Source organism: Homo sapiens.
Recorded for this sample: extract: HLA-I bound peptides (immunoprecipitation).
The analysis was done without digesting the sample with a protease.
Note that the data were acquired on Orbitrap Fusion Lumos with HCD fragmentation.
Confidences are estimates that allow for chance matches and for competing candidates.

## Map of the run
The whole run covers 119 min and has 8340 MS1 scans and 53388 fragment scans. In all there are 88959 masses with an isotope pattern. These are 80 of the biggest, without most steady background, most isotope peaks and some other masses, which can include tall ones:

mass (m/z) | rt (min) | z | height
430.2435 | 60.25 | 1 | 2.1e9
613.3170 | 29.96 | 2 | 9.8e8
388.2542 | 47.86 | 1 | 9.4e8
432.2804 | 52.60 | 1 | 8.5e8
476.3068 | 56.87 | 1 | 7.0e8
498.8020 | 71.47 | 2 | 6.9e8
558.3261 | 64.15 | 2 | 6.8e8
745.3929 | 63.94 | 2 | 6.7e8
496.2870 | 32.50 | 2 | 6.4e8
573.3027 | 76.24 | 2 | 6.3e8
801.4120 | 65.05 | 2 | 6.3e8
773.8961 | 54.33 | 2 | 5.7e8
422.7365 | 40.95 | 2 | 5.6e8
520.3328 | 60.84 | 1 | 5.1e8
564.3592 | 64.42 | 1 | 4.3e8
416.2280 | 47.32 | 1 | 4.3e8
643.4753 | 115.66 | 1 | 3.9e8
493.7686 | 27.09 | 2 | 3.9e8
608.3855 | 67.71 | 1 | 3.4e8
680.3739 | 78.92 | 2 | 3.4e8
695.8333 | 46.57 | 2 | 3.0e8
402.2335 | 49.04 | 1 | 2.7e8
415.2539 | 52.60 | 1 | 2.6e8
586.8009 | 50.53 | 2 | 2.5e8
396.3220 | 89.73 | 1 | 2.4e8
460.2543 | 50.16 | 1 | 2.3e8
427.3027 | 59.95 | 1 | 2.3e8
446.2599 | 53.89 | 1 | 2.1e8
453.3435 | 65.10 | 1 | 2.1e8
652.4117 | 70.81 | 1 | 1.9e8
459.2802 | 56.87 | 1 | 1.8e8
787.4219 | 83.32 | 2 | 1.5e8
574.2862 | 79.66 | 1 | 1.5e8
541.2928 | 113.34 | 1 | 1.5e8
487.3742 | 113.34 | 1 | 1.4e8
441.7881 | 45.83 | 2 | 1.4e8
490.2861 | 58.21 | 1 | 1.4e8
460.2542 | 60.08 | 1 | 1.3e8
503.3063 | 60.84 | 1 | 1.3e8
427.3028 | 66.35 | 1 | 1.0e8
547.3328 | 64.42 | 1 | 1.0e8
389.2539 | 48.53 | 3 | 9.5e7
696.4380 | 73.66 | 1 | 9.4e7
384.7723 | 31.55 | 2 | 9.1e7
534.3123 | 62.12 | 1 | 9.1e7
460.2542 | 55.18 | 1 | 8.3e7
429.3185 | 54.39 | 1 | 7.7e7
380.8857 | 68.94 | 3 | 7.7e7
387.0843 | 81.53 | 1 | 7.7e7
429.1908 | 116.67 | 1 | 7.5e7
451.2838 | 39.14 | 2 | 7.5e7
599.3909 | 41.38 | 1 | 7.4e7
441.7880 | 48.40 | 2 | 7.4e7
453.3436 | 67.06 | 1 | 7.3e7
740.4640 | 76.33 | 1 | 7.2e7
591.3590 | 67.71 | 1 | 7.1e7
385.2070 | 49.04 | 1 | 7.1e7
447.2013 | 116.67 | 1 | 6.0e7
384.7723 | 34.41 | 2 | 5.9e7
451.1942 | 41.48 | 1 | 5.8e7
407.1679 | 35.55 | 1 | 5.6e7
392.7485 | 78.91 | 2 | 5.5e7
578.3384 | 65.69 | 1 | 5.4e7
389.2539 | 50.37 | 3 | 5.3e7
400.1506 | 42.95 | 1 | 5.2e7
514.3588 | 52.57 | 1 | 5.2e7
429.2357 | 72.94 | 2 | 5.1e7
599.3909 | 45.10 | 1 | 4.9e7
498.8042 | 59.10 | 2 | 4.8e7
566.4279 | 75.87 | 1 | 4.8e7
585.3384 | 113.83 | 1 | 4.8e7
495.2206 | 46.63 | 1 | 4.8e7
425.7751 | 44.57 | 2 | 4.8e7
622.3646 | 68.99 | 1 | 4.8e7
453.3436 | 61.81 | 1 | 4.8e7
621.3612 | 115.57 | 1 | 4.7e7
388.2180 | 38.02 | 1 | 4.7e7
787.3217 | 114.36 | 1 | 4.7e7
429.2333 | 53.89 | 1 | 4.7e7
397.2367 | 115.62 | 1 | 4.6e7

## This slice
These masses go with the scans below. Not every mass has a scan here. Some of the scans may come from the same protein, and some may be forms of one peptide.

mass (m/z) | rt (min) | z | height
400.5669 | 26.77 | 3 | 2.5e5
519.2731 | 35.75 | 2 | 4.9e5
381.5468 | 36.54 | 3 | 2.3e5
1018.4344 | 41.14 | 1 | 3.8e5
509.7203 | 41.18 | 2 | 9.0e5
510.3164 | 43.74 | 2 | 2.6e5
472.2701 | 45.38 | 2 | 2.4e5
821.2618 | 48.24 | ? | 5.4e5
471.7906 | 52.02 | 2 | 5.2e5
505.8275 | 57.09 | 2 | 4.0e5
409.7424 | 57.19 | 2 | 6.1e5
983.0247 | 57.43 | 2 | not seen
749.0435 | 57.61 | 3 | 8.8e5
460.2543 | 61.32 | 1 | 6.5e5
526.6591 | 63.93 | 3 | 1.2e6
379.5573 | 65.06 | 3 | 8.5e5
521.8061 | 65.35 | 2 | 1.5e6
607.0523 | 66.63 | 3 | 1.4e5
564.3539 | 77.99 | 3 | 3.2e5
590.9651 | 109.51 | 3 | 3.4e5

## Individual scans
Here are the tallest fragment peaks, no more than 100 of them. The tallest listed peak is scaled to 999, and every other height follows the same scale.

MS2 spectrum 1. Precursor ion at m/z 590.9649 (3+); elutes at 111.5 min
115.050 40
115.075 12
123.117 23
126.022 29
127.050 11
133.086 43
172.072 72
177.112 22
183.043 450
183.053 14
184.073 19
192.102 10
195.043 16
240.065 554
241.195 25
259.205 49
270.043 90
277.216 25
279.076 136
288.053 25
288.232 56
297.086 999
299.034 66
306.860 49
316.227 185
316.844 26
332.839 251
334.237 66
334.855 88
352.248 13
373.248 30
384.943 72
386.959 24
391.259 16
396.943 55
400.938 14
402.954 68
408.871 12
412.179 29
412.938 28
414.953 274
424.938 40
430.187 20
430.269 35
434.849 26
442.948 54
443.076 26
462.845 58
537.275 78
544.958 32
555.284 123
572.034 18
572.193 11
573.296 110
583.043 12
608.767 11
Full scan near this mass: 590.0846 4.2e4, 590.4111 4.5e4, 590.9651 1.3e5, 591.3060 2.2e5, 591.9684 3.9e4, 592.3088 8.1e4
Fragment assignments: none made
Best hit: unassigned

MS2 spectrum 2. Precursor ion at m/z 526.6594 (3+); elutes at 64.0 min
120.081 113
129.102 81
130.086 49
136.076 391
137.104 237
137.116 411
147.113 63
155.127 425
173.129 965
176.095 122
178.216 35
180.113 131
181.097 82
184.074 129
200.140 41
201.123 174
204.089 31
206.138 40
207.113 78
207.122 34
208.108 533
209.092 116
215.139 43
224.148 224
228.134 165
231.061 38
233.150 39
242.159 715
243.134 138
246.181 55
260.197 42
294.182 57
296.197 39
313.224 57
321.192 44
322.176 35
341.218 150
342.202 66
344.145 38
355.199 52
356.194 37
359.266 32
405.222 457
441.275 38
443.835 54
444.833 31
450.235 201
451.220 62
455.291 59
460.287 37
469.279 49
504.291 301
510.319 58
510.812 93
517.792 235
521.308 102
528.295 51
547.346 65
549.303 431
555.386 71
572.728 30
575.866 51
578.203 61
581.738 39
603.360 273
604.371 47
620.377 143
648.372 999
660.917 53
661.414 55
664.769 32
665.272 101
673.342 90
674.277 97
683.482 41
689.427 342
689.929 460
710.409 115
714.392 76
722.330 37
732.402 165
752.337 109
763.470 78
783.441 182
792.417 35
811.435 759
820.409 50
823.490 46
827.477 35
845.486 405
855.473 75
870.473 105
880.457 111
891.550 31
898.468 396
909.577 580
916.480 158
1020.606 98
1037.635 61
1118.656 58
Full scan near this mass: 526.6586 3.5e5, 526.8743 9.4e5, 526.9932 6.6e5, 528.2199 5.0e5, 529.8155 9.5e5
Fragment assignments: 147.113 y1; 260.197 y2; 359.266 y3; 555.386 y5; 683.482 y6; 909.577 y8; 455.291 y8++; 1037.635 y9; 575.866 y10++; 660.917 y12++; 689.427 y13++; 201.123 b2; 129.102 y1-H2O; 130.086 y1-NH3; 1020.606 y9-NH3; 510.319 y9-H2O++; 510.812 y9-NH3++; 173.129 a2; 661.414 y12++ 13C; 689.929 y13++ 13C
Best hit: SLGGLLQPEKPVVLK
Certainty: 0.99
Source protein: Cytochrome P450 3A4 (CYP3A4, P08684)

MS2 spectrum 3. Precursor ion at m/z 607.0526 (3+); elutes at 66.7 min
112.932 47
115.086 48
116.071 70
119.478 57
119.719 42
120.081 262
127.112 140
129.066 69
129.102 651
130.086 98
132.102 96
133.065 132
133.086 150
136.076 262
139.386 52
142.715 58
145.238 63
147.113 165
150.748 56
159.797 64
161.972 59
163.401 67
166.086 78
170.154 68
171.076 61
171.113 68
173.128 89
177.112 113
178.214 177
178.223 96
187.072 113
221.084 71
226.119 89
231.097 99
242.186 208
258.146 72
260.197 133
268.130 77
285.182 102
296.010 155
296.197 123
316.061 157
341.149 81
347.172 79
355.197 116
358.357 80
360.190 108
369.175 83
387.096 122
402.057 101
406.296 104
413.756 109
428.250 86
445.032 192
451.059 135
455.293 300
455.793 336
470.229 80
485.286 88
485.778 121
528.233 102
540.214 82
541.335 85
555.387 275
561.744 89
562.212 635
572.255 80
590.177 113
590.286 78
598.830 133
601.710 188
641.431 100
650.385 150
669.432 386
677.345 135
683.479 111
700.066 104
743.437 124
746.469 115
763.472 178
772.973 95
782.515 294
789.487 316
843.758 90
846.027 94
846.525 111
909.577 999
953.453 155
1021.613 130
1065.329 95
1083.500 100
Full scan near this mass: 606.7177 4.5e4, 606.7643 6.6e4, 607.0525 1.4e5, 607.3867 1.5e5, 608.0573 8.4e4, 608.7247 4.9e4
Relative to scan 2, this peptide measures about 241.18 Da heavier. Shared peaks include scan 2's y1, y2, y5, y6, y8 and y8++.
Fragment assignments: 147.113 y1; 260.197 y2; 555.387 y5; 683.479 y6; 909.577 y8; 455.293 y8++; 789.487 y15++; 846.027 y16++; 242.186 b2; 669.432 b7; 782.515 b8; 455.793 b9++; 129.102 y1-H2O; 130.086 y1-NH3; 641.431 a7; 258.146 int. SLG; 296.197 int. PVV; 355.197 int. PEK; 650.385 int. PEKPVV; 846.525 y16++ 13C
Best hit: KLSLGGLLQPEKPVVLK
Certainty: 0.99
Source protein: Cytochrome P450 3A4 (CYP3A4, P08684)

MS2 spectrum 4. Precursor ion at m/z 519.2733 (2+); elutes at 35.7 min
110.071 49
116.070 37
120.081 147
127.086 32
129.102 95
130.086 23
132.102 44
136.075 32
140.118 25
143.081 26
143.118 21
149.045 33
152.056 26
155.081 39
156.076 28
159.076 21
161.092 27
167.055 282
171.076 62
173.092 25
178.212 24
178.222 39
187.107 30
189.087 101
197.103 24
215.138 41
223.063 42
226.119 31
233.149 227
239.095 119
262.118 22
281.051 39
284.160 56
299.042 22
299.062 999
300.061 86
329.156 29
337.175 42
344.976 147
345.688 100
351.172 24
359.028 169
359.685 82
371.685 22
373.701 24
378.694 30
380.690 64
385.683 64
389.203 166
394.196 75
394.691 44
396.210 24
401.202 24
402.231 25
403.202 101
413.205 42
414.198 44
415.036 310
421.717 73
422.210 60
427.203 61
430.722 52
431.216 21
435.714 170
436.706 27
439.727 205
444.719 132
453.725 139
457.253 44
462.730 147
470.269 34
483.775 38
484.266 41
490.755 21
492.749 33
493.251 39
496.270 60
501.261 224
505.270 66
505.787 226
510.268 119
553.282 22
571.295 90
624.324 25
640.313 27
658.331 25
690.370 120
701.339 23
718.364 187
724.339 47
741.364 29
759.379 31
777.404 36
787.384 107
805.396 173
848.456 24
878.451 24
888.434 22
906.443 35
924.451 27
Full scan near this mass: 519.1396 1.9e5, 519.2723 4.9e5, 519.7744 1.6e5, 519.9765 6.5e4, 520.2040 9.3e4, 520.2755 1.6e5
Fragment assignments: 132.102 y1; 233.149 y2; 329.156 b3; 457.253 b4; 571.295 b5; 718.364 b6; 359.685 b6++; 805.396 b7; 403.202 b7++; 906.443 b8; 453.725 b8++; 215.138 y2-H2O; 197.103 b2-NH3; 553.282 b5-H2O; 701.339 b6-NH3; 351.172 b6-NH3++; 787.384 b7-H2O; 394.196 b7-H2O++; 394.691 b7-NH3++; 888.434 b8-H2O; 444.719 b8-H2O++; 690.370 a6; 777.404 a7; 878.451 a8; 510.268 parent-H2O++; 120.081 F immonium
Best hit: GRDKNFSTL
Certainty: 0.98
Source protein: Pantothenate kinase 3 (PANK3, Q9H999)

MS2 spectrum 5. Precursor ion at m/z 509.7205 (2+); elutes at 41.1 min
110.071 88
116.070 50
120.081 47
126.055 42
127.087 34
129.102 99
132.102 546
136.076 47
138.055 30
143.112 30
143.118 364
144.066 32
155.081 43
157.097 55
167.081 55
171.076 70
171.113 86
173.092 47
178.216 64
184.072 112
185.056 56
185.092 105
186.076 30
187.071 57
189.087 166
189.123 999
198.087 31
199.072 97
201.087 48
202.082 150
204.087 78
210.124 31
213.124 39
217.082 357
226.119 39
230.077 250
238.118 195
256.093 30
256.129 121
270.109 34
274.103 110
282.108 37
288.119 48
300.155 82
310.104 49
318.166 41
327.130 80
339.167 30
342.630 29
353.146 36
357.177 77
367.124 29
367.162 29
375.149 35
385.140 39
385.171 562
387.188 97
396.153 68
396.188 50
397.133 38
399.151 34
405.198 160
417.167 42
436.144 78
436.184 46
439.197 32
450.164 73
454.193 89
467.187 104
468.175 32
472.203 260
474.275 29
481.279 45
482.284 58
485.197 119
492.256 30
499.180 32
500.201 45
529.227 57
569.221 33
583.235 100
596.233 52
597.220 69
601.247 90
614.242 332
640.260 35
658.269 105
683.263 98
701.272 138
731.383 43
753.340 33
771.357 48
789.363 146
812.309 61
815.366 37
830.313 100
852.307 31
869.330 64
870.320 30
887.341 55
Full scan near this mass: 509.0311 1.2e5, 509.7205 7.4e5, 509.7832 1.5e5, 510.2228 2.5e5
Fragment assignments: 132.102 y1; 189.123 y2; 318.166 y3; 405.198 y4; 789.363 y8; 230.077 b2; 327.130 b3; 485.197 b5; 614.242 b6; 701.272 b7; 830.313 b8; 887.341 b9; 171.113 y2-H2O; 300.155 y3-H2O; 387.188 y4-H2O; 771.357 y8-H2O; 310.104 b3-NH3; 396.153 b4-H2O; 397.133 b4-NH3; 467.187 b5-H2O; 468.175 b5-NH3; 596.233 b6-H2O; 597.220 b6-NH3; 683.263 b7-H2O; 812.309 b8-H2O; 869.330 b9-H2O; 202.082 a2; 157.097 int. PS-CO; 167.081 int. PS-H2O; 173.092 int. AE-CO; 185.092 int. PS; 187.071 int. EG; 189.087 int. ES-CO; 199.072 int. ES-H2O; 201.087 int. AE; 217.082 int. ES; 238.118 int. PSA-H2O; 256.093 int. SEG-H2O; 256.129 int. PSA; 270.109 int. SAE-H2O; 274.103 int. SEG; 288.119 int. SAE; 375.149 int. SAES; 385.171 int. PSAE; 472.203 int. PSAES; 601.247 int. PSAESE
Best hit: NDPSAESEGL
Certainty: 0.99
Source protein: Corrinoid adenosyltransferase MMAB (MMAB, Q96EY8)

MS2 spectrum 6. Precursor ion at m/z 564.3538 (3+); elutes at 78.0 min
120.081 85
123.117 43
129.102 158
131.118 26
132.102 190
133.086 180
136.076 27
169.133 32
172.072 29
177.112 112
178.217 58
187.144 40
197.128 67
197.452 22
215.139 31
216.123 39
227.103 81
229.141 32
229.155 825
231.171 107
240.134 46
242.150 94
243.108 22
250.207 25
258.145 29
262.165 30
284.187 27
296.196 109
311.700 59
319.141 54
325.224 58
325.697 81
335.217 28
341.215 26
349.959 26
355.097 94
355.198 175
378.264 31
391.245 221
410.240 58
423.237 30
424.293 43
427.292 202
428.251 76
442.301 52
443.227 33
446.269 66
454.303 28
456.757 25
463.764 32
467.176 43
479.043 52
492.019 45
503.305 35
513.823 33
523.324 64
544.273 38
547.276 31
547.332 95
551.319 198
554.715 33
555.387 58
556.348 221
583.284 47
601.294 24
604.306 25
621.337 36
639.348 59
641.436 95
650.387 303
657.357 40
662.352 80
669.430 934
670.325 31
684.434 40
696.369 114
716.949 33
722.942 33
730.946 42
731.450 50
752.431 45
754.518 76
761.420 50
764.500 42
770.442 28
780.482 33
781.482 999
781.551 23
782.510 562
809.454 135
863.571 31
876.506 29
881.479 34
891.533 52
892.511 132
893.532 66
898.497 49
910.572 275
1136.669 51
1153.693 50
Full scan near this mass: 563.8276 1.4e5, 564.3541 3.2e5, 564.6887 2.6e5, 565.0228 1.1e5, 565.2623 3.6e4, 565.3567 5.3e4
Relative to scan 3, the neutral mass is about 128.10 Da lighter. The peaks in common include scan 3's b7 and b8. Moved by the same mass, divided by the ion's charge: scan 3's y2 to 132.102 (y1 here), y5 to 427.292 (y4 here), y6 to 555.387 (y5 here), y8 to 781.482 (y7 here), y8++ to 391.245 (y7++ here).
Fragment assignments: 132.102 y1; 231.171 y2; 427.292 y4; 555.387 y5; 684.434 y6; 781.482 y7; 391.245 y7++; 442.301 b4; 556.348 b6; 669.430 b7; 335.217 b7++; 782.510 b8; 910.572 b9; 1136.669 b11; 730.946 b14++; 780.482 b15++; 891.533 y8-H2O; 892.511 y8-NH3; 446.269 y8-H2O++; 503.305 y9-NH3++; 424.293 b4-H2O; 764.500 b8-H2O; 641.436 a7; 754.518 a8; 169.133 int. PV-CO; 197.128 int. PV; 227.103 int. PE; 240.134 int. EK-H2O; 242.150 int. LQ; 258.145 int. EK; 296.196 int. PVV; 325.224 int. KPV; 355.198 int. PEK; 551.319 int. PEKPV; 650.387 int. PEKPVV; 731.450 b14++ 13C
Best hit: KLSLGGLLQPEKPVVL
Certainty: 0.99
Source protein: Cytochrome P450 3A4 (CYP3A4, P08684)

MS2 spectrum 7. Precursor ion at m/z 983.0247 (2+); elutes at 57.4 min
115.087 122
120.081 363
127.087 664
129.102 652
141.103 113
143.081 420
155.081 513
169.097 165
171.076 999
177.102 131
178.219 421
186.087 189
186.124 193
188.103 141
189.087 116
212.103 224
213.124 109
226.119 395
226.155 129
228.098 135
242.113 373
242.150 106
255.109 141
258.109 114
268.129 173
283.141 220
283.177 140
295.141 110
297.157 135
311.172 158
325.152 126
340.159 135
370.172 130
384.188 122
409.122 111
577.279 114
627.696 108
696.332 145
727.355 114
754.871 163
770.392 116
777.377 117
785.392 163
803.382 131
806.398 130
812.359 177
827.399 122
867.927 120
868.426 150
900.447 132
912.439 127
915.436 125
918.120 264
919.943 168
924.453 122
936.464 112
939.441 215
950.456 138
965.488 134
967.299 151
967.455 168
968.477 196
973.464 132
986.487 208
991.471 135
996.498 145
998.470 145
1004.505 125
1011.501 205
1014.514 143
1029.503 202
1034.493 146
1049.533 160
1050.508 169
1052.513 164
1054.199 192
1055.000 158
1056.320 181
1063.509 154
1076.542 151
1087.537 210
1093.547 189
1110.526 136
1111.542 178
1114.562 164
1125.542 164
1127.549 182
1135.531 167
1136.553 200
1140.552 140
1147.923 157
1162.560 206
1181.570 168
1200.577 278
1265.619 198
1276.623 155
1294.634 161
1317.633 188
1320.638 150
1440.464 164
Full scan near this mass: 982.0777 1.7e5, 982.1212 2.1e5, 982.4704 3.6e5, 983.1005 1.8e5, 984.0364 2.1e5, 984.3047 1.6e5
Fragment assignments: none made
Best hit: unassigned

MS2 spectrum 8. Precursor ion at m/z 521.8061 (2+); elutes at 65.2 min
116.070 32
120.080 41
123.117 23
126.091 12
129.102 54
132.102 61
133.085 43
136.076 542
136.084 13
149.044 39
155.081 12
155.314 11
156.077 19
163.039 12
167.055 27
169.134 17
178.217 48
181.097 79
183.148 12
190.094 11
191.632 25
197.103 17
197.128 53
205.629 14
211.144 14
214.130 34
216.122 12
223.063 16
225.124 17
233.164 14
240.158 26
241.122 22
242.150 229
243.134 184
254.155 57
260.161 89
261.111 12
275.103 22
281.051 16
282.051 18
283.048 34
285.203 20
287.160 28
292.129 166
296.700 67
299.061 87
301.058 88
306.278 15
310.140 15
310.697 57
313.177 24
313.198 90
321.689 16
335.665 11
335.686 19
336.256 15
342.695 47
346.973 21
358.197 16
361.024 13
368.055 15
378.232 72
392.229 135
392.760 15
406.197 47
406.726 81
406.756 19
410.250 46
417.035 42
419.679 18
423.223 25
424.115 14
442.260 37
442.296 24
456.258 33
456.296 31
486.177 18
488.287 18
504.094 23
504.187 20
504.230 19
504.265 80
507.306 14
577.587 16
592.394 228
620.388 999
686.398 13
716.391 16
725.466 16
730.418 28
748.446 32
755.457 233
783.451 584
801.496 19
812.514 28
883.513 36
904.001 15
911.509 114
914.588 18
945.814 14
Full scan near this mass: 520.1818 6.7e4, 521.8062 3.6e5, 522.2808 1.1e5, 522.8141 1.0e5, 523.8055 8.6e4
Fragment assignments: 132.102 y1; 260.161 y2; 423.223 y3; 730.418 y6; 214.130 b2; 313.198 b3; 410.250 b4; 205.629 b4++; 507.306 b5; 254.155 b5++; 620.388 b6; 310.697 b6++; 783.451 b7; 392.229 b7++; 911.509 b8; 456.258 b8++; 242.150 y2-H2O; 243.134 y2-NH3; 406.197 y3-NH3; 197.103 b2-NH3; 285.203 a3; 592.394 a6; 755.457 a7; 883.513 a8; 169.134 int. VP-CO; 183.148 int. PL-CO; 197.128 int. VP; 211.144 int. PL; 292.129 int. YQ; 136.076 Y immonium
Best hit: GRVPPLYQL
Certainty: 0.99
Source protein: Cytochrome P450 2C18 (CYP2C18, P33260)

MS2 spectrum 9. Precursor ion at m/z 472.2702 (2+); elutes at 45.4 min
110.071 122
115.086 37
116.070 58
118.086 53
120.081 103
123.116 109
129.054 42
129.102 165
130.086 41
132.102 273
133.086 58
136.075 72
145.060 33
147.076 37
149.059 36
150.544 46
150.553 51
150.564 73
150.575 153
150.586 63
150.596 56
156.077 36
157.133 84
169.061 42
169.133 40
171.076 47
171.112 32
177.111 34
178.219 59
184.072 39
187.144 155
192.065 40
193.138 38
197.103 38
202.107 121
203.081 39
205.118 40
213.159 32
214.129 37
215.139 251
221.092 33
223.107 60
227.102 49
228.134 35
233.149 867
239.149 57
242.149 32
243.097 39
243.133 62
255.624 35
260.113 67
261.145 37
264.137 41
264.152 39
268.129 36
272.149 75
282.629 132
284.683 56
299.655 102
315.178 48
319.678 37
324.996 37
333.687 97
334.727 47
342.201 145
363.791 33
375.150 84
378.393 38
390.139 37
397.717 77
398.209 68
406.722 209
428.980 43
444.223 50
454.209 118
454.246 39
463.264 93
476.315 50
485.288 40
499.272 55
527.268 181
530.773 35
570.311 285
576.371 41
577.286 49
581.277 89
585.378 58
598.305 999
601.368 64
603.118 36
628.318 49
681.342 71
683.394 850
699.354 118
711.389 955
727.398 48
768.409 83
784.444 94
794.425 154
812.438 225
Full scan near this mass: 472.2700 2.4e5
Fragment assignments: 132.102 y1; 233.149 y2; 214.129 b2; 527.268 b5; 264.137 b5++; 598.305 b6; 299.655 b6++; 711.389 b7; 812.438 b8; 406.722 b8++; 215.139 y2-H2O; 197.103 b2-NH3; 255.624 b5-NH3++; 581.277 b6-NH3; 794.425 b8-H2O; 397.717 b8-H2O++; 398.209 b8-NH3++; 499.272 a5; 570.311 a6; 683.394 a7; 784.444 a8; 463.264 parent-H2O++
Best hit: GRQGQAITL
Certainty: 0.95
Source protein: Probable ATP-dependent RNA helicase DDX49 (DDX49, Q9Y6V7)

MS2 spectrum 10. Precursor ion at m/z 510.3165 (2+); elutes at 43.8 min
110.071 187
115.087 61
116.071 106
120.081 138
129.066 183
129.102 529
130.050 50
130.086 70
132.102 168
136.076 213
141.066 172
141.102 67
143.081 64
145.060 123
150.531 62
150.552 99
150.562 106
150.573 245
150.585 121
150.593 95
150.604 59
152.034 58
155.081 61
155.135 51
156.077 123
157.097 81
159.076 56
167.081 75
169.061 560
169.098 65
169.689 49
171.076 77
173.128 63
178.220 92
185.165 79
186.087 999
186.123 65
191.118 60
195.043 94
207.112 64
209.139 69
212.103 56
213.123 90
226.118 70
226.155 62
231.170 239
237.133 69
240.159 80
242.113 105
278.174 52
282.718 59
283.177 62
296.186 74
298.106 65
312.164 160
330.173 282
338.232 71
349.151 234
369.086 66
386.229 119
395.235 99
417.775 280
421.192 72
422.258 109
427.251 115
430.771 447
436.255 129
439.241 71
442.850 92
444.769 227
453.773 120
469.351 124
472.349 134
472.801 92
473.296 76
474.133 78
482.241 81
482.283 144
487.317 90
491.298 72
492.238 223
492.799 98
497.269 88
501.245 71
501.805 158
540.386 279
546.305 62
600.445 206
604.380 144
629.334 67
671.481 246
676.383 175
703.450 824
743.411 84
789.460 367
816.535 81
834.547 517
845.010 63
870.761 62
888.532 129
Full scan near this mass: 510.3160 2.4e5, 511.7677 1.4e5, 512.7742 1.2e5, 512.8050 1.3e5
Fragment assignments: 132.102 y1; 231.170 y2; 472.349 y4; 600.445 y5; 671.481 y6; 834.547 y7; 417.775 y7++; 186.087 b2; 349.151 b3; 676.383 b6; 789.460 b7; 395.235 b7++; 888.532 b8; 444.769 b8++; 473.296 y8-NH3++; 169.061 b2-NH3; 386.229 b7-H2O++; 436.255 b8-NH3++; 501.805 parent-NH3++; 469.351 int. KKLV; 491.298 int. YAKK; 136.076 Y immonium
Best hit: GQYAKKLVL
Certainty: 0.99
Source protein: 7-alpha-hydroxycholest-4-en-3-one 12-alpha-hydroxylase (CYP8B1, Q9UNU6)

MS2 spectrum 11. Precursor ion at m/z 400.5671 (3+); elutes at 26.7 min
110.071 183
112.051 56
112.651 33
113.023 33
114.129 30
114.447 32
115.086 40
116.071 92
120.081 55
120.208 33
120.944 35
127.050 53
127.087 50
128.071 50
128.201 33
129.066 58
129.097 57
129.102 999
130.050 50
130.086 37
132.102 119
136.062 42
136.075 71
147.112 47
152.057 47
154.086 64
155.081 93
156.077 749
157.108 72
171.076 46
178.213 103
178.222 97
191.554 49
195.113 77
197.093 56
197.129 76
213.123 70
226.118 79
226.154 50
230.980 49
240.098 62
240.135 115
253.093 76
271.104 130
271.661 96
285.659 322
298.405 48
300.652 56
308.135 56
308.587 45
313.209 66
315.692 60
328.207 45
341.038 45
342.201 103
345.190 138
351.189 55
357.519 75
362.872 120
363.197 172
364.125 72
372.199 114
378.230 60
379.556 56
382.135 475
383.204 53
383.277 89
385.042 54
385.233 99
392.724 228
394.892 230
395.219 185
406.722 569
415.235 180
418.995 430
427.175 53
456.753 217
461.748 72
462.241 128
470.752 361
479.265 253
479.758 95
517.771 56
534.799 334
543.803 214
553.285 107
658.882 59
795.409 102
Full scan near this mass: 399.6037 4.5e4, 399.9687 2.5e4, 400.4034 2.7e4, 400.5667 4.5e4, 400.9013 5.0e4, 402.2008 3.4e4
Fragment assignments: 132.102 y1; 315.692 y5++; 313.209 b2; 157.108 b2++; 285.659 b4++; 342.201 b5++; 406.722 b6++; 470.752 b7++; 534.799 b8++; 553.285 b4-NH3; 795.409 b6-NH3; 461.748 b7-H2O++; 462.241 b7-NH3++; 394.892 parent-NH3+++
Best hit: RRQEIEQKL
Certainty: 0.99
Source protein: Pinin (PNN, Q9H307)

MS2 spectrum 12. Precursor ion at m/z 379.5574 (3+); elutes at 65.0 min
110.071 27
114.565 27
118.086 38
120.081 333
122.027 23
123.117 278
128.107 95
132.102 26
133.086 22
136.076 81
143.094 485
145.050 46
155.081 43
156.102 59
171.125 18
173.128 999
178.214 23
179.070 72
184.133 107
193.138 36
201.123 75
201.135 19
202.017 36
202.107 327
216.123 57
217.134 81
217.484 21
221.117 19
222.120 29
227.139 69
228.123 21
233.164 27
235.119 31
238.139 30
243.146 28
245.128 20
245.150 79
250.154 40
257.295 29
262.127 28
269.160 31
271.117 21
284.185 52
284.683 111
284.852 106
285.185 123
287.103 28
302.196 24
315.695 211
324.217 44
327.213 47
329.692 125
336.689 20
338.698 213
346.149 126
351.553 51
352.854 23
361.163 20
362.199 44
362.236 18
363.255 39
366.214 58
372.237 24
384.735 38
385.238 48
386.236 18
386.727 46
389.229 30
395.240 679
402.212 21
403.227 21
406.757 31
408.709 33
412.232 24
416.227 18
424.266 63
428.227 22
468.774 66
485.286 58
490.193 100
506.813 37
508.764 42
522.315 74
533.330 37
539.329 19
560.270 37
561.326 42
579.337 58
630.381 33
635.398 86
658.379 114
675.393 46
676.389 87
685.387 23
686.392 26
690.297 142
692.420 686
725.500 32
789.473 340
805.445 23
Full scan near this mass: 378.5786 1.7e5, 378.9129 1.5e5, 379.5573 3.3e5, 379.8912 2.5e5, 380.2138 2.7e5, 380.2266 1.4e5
Fragment assignments: 132.102 y1; 269.160 y2; 366.214 y3; 522.315 y4; 635.398 y5; 692.420 y6; 789.473 y7; 395.240 y7++; 468.774 y8++; 201.123 b2; 675.393 y6-NH3; 386.727 y7-NH3++; 173.128 a2; 155.081 int. PG; 217.134 int. FP-CO; 235.119 int. PH; 245.128 int. FP; 327.213 int. GIR; 424.266 int. PGIR; 658.379 int. PGIRPH; 110.071 H immonium; 120.081 F immonium
Best hit: SIFPGIRPHL
Certainty: 0.99
Source protein: 2-acylglycerol O-acyltransferase 2 (MOGAT2, Q3SYC2)

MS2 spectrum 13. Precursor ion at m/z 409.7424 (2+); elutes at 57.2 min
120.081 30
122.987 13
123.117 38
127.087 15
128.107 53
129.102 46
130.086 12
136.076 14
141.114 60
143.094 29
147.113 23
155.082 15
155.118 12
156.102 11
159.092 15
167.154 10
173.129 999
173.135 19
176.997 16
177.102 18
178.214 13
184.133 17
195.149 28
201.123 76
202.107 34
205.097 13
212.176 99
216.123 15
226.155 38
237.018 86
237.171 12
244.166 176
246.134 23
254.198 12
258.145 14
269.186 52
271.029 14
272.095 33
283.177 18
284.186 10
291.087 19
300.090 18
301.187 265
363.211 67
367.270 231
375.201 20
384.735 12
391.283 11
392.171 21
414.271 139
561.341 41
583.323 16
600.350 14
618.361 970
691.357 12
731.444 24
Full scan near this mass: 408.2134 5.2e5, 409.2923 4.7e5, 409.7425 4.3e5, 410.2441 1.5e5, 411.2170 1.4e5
Fragment assignments: 147.113 y1; 244.166 y2; 301.187 y3; 414.271 y4; 561.341 y5; 618.361 y6; 731.444 y7; 201.123 b2; 258.145 b3; 129.102 y1-H2O; 130.086 y1-NH3; 226.155 y2-H2O; 283.177 y3-H2O; 173.129 a2; 127.087 int. GP-CO; 155.082 int. GP; 177.102 int. GF-CO; 205.097 int. GF; 375.201 int. GFLG; 120.081 F immonium
Best hit: SLGFLGPK
Certainty: 0.99
Source protein: Centrosome-associated protein ALMS1 (ALMS1, Q8TCU4)

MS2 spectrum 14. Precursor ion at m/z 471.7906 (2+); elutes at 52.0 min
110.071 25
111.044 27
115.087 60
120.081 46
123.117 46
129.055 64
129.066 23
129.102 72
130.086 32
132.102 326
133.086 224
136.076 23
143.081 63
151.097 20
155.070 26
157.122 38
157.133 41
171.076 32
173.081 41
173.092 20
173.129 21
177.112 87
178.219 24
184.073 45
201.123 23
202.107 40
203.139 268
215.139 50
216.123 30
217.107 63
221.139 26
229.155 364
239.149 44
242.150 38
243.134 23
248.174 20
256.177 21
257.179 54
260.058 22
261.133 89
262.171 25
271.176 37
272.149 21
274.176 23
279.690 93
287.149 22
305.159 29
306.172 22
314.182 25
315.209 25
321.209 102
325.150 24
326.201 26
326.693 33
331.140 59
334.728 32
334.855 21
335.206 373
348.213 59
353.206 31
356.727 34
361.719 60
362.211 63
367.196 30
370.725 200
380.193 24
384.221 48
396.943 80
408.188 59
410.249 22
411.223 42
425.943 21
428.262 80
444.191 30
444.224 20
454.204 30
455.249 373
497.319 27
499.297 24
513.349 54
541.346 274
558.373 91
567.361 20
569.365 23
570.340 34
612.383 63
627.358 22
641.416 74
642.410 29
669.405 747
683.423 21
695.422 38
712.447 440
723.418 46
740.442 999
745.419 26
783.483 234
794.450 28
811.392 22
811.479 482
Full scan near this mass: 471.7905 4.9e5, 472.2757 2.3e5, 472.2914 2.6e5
Fragment assignments: 132.102 y1; 203.139 y2; 274.176 y3; 256.177 b2; 428.262 b4; 541.346 b5; 271.176 b5++; 669.405 b6; 335.206 b6++; 740.442 b7; 370.725 b7++; 811.479 b8; 384.221 y4-H2O; 239.149 b2-NH3; 410.249 b4-H2O; 262.171 b5-H2O++; 326.201 b6-H2O++; 326.693 b6-NH3++; 723.418 b7-NH3; 361.719 b7-H2O++; 362.211 b7-NH3++; 794.450 b8-NH3; 513.349 a5; 712.447 a7; 783.483 a8; 115.087 int. AA-CO; 143.081 int. AA; 173.092 int. AT; 215.139 int. TL; 242.150 int. LQ
Best hit: VRATLQAAL
Certainty: 0.99
Source protein: Actin-related protein 2/3 complex subunit 4 (ARPC4, P59998)

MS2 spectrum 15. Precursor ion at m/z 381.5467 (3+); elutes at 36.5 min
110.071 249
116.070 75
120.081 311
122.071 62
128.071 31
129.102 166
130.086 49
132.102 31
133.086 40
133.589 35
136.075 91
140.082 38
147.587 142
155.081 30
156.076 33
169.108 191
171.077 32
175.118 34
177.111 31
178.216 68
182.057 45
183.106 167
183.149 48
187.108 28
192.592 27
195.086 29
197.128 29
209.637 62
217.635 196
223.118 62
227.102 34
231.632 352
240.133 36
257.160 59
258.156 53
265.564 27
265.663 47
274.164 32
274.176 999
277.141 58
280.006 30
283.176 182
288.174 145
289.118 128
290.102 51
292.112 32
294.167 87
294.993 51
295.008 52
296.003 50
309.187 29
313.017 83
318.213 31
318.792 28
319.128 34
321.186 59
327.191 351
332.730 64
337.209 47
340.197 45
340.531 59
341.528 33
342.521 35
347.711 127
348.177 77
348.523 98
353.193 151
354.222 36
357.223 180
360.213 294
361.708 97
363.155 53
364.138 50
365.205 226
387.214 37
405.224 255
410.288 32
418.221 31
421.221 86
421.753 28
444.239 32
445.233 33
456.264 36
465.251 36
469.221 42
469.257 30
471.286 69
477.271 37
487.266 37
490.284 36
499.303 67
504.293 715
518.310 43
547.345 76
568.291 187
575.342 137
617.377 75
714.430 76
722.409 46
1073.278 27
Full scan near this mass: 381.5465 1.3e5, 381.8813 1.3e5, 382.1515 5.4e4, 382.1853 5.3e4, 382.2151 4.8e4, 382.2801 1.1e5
Fragment assignments: 421.221 y3; 568.291 y4; 294.167 b2; 147.587 b2++; 365.205 b3; 183.106 b3++; 231.632 b4++; 575.342 b5; 288.174 b5++; 722.409 b6; 361.708 b6++; 257.160 y2-NH3; 357.223 y3-CH4SO; 504.293 y4-CH4SO; 617.377 y5-CH4SO; 714.430 y6-CH4SO; 277.141 b2-NH3; 348.177 b3-NH3; 445.233 b4-NH3; 223.118 b4-NH3++; 353.193 b6-NH3++; 337.209 a3; 547.345 a5; 360.213 parent-CH4SO+++; 110.071 H immonium; 120.081 F immonium
Best hit: HRAPIFM(ox)RV
Certainty: 0.99
Source protein: Sulfotransferase 1A1 (SULT1A1, P50225) (or a close relative)

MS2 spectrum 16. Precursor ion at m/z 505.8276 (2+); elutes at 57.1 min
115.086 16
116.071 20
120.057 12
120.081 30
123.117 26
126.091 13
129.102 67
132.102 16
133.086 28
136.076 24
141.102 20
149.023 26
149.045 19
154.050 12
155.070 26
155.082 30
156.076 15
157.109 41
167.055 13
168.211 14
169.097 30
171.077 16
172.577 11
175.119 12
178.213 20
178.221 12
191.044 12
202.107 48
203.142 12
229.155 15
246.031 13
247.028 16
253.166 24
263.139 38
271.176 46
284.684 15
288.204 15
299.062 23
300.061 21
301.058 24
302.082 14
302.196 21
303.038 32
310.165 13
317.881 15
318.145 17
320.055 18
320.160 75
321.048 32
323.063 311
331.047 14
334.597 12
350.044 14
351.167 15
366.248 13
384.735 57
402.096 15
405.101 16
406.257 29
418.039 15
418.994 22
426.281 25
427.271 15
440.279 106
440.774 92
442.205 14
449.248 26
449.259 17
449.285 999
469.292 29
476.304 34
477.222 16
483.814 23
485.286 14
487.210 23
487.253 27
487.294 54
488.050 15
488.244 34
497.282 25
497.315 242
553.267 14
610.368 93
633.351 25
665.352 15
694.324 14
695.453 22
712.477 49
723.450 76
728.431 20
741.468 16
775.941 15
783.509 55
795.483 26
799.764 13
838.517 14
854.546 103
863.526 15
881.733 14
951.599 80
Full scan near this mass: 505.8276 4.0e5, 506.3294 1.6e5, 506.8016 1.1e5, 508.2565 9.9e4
Fragment assignments: 132.102 y1; 288.204 y2; 712.477 y6; 783.509 y7; 854.546 y8; 497.282 b5; 610.368 b6; 723.450 b7; 440.279 b8++; 271.176 y2-NH3; 695.453 y6-NH3; 469.292 a5; 497.315 parent-NH3++
Best hit: RAAPTLLRL
Certainty: 0.98
Source protein: 7-alpha-hydroxycholest-4-en-3-one 12-alpha-hydroxylase (CYP8B1, Q9UNU6)

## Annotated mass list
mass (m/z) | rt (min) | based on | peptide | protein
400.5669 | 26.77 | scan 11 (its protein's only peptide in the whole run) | RRQEIEQKL | PNN (rests on one peptide)
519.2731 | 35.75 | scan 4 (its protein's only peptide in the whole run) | GRDKNFSTL | PANK3 (rests on one peptide)
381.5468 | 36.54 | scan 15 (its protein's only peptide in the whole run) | HRAPIFM(ox)RV | SULT1A1 (or a close relative) (rests on one peptide)
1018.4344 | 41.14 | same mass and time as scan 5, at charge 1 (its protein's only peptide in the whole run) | NDPSAESEGL | MMAB (rests on one peptide)
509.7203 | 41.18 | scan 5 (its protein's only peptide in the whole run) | NDPSAESEGL | MMAB (rests on one peptide)
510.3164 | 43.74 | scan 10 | GQYAKKLVL | CYP8B1
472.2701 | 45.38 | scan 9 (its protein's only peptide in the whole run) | GRQGQAITL | DDX49 (rests on one peptide)
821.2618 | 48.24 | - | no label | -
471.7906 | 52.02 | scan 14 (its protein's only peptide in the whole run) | VRATLQAAL | ARPC4 (rests on one peptide)
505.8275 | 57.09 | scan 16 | RAAPTLLRL | CYP8B1
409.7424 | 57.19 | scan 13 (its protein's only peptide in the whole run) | SLGFLGPK | ALMS1 (rests on one peptide)
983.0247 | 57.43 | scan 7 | no label | -
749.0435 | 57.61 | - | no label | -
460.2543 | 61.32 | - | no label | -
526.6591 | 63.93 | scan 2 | SLGGLLQPEKPVVLK | CYP3A4
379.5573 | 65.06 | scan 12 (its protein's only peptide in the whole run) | SIFPGIRPHL | MOGAT2 (rests on one peptide)
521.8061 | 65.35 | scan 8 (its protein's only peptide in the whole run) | GRVPPLYQL | CYP2C18 (rests on one peptide)
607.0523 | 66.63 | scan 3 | KLSLGGLLQPEKPVVLK | CYP3A4
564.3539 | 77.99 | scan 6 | KLSLGGLLQPEKPVVL | CYP3A4
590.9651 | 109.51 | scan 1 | no label | -

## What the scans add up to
- Scans 2, 3 and 6: 3 peptides of Cytochrome P450 3A4 (CYP3A4, P08684). These scans cover residues 476-492 of its 503 residues.
- Scans 10 and 16: 2 peptides of 7-alpha-hydroxycholest-4-en-3-one 12-alpha-hydroxylase (CYP8B1, Q9UNU6). These scans cover residues 100-108 and 351-359 of its 501 residues.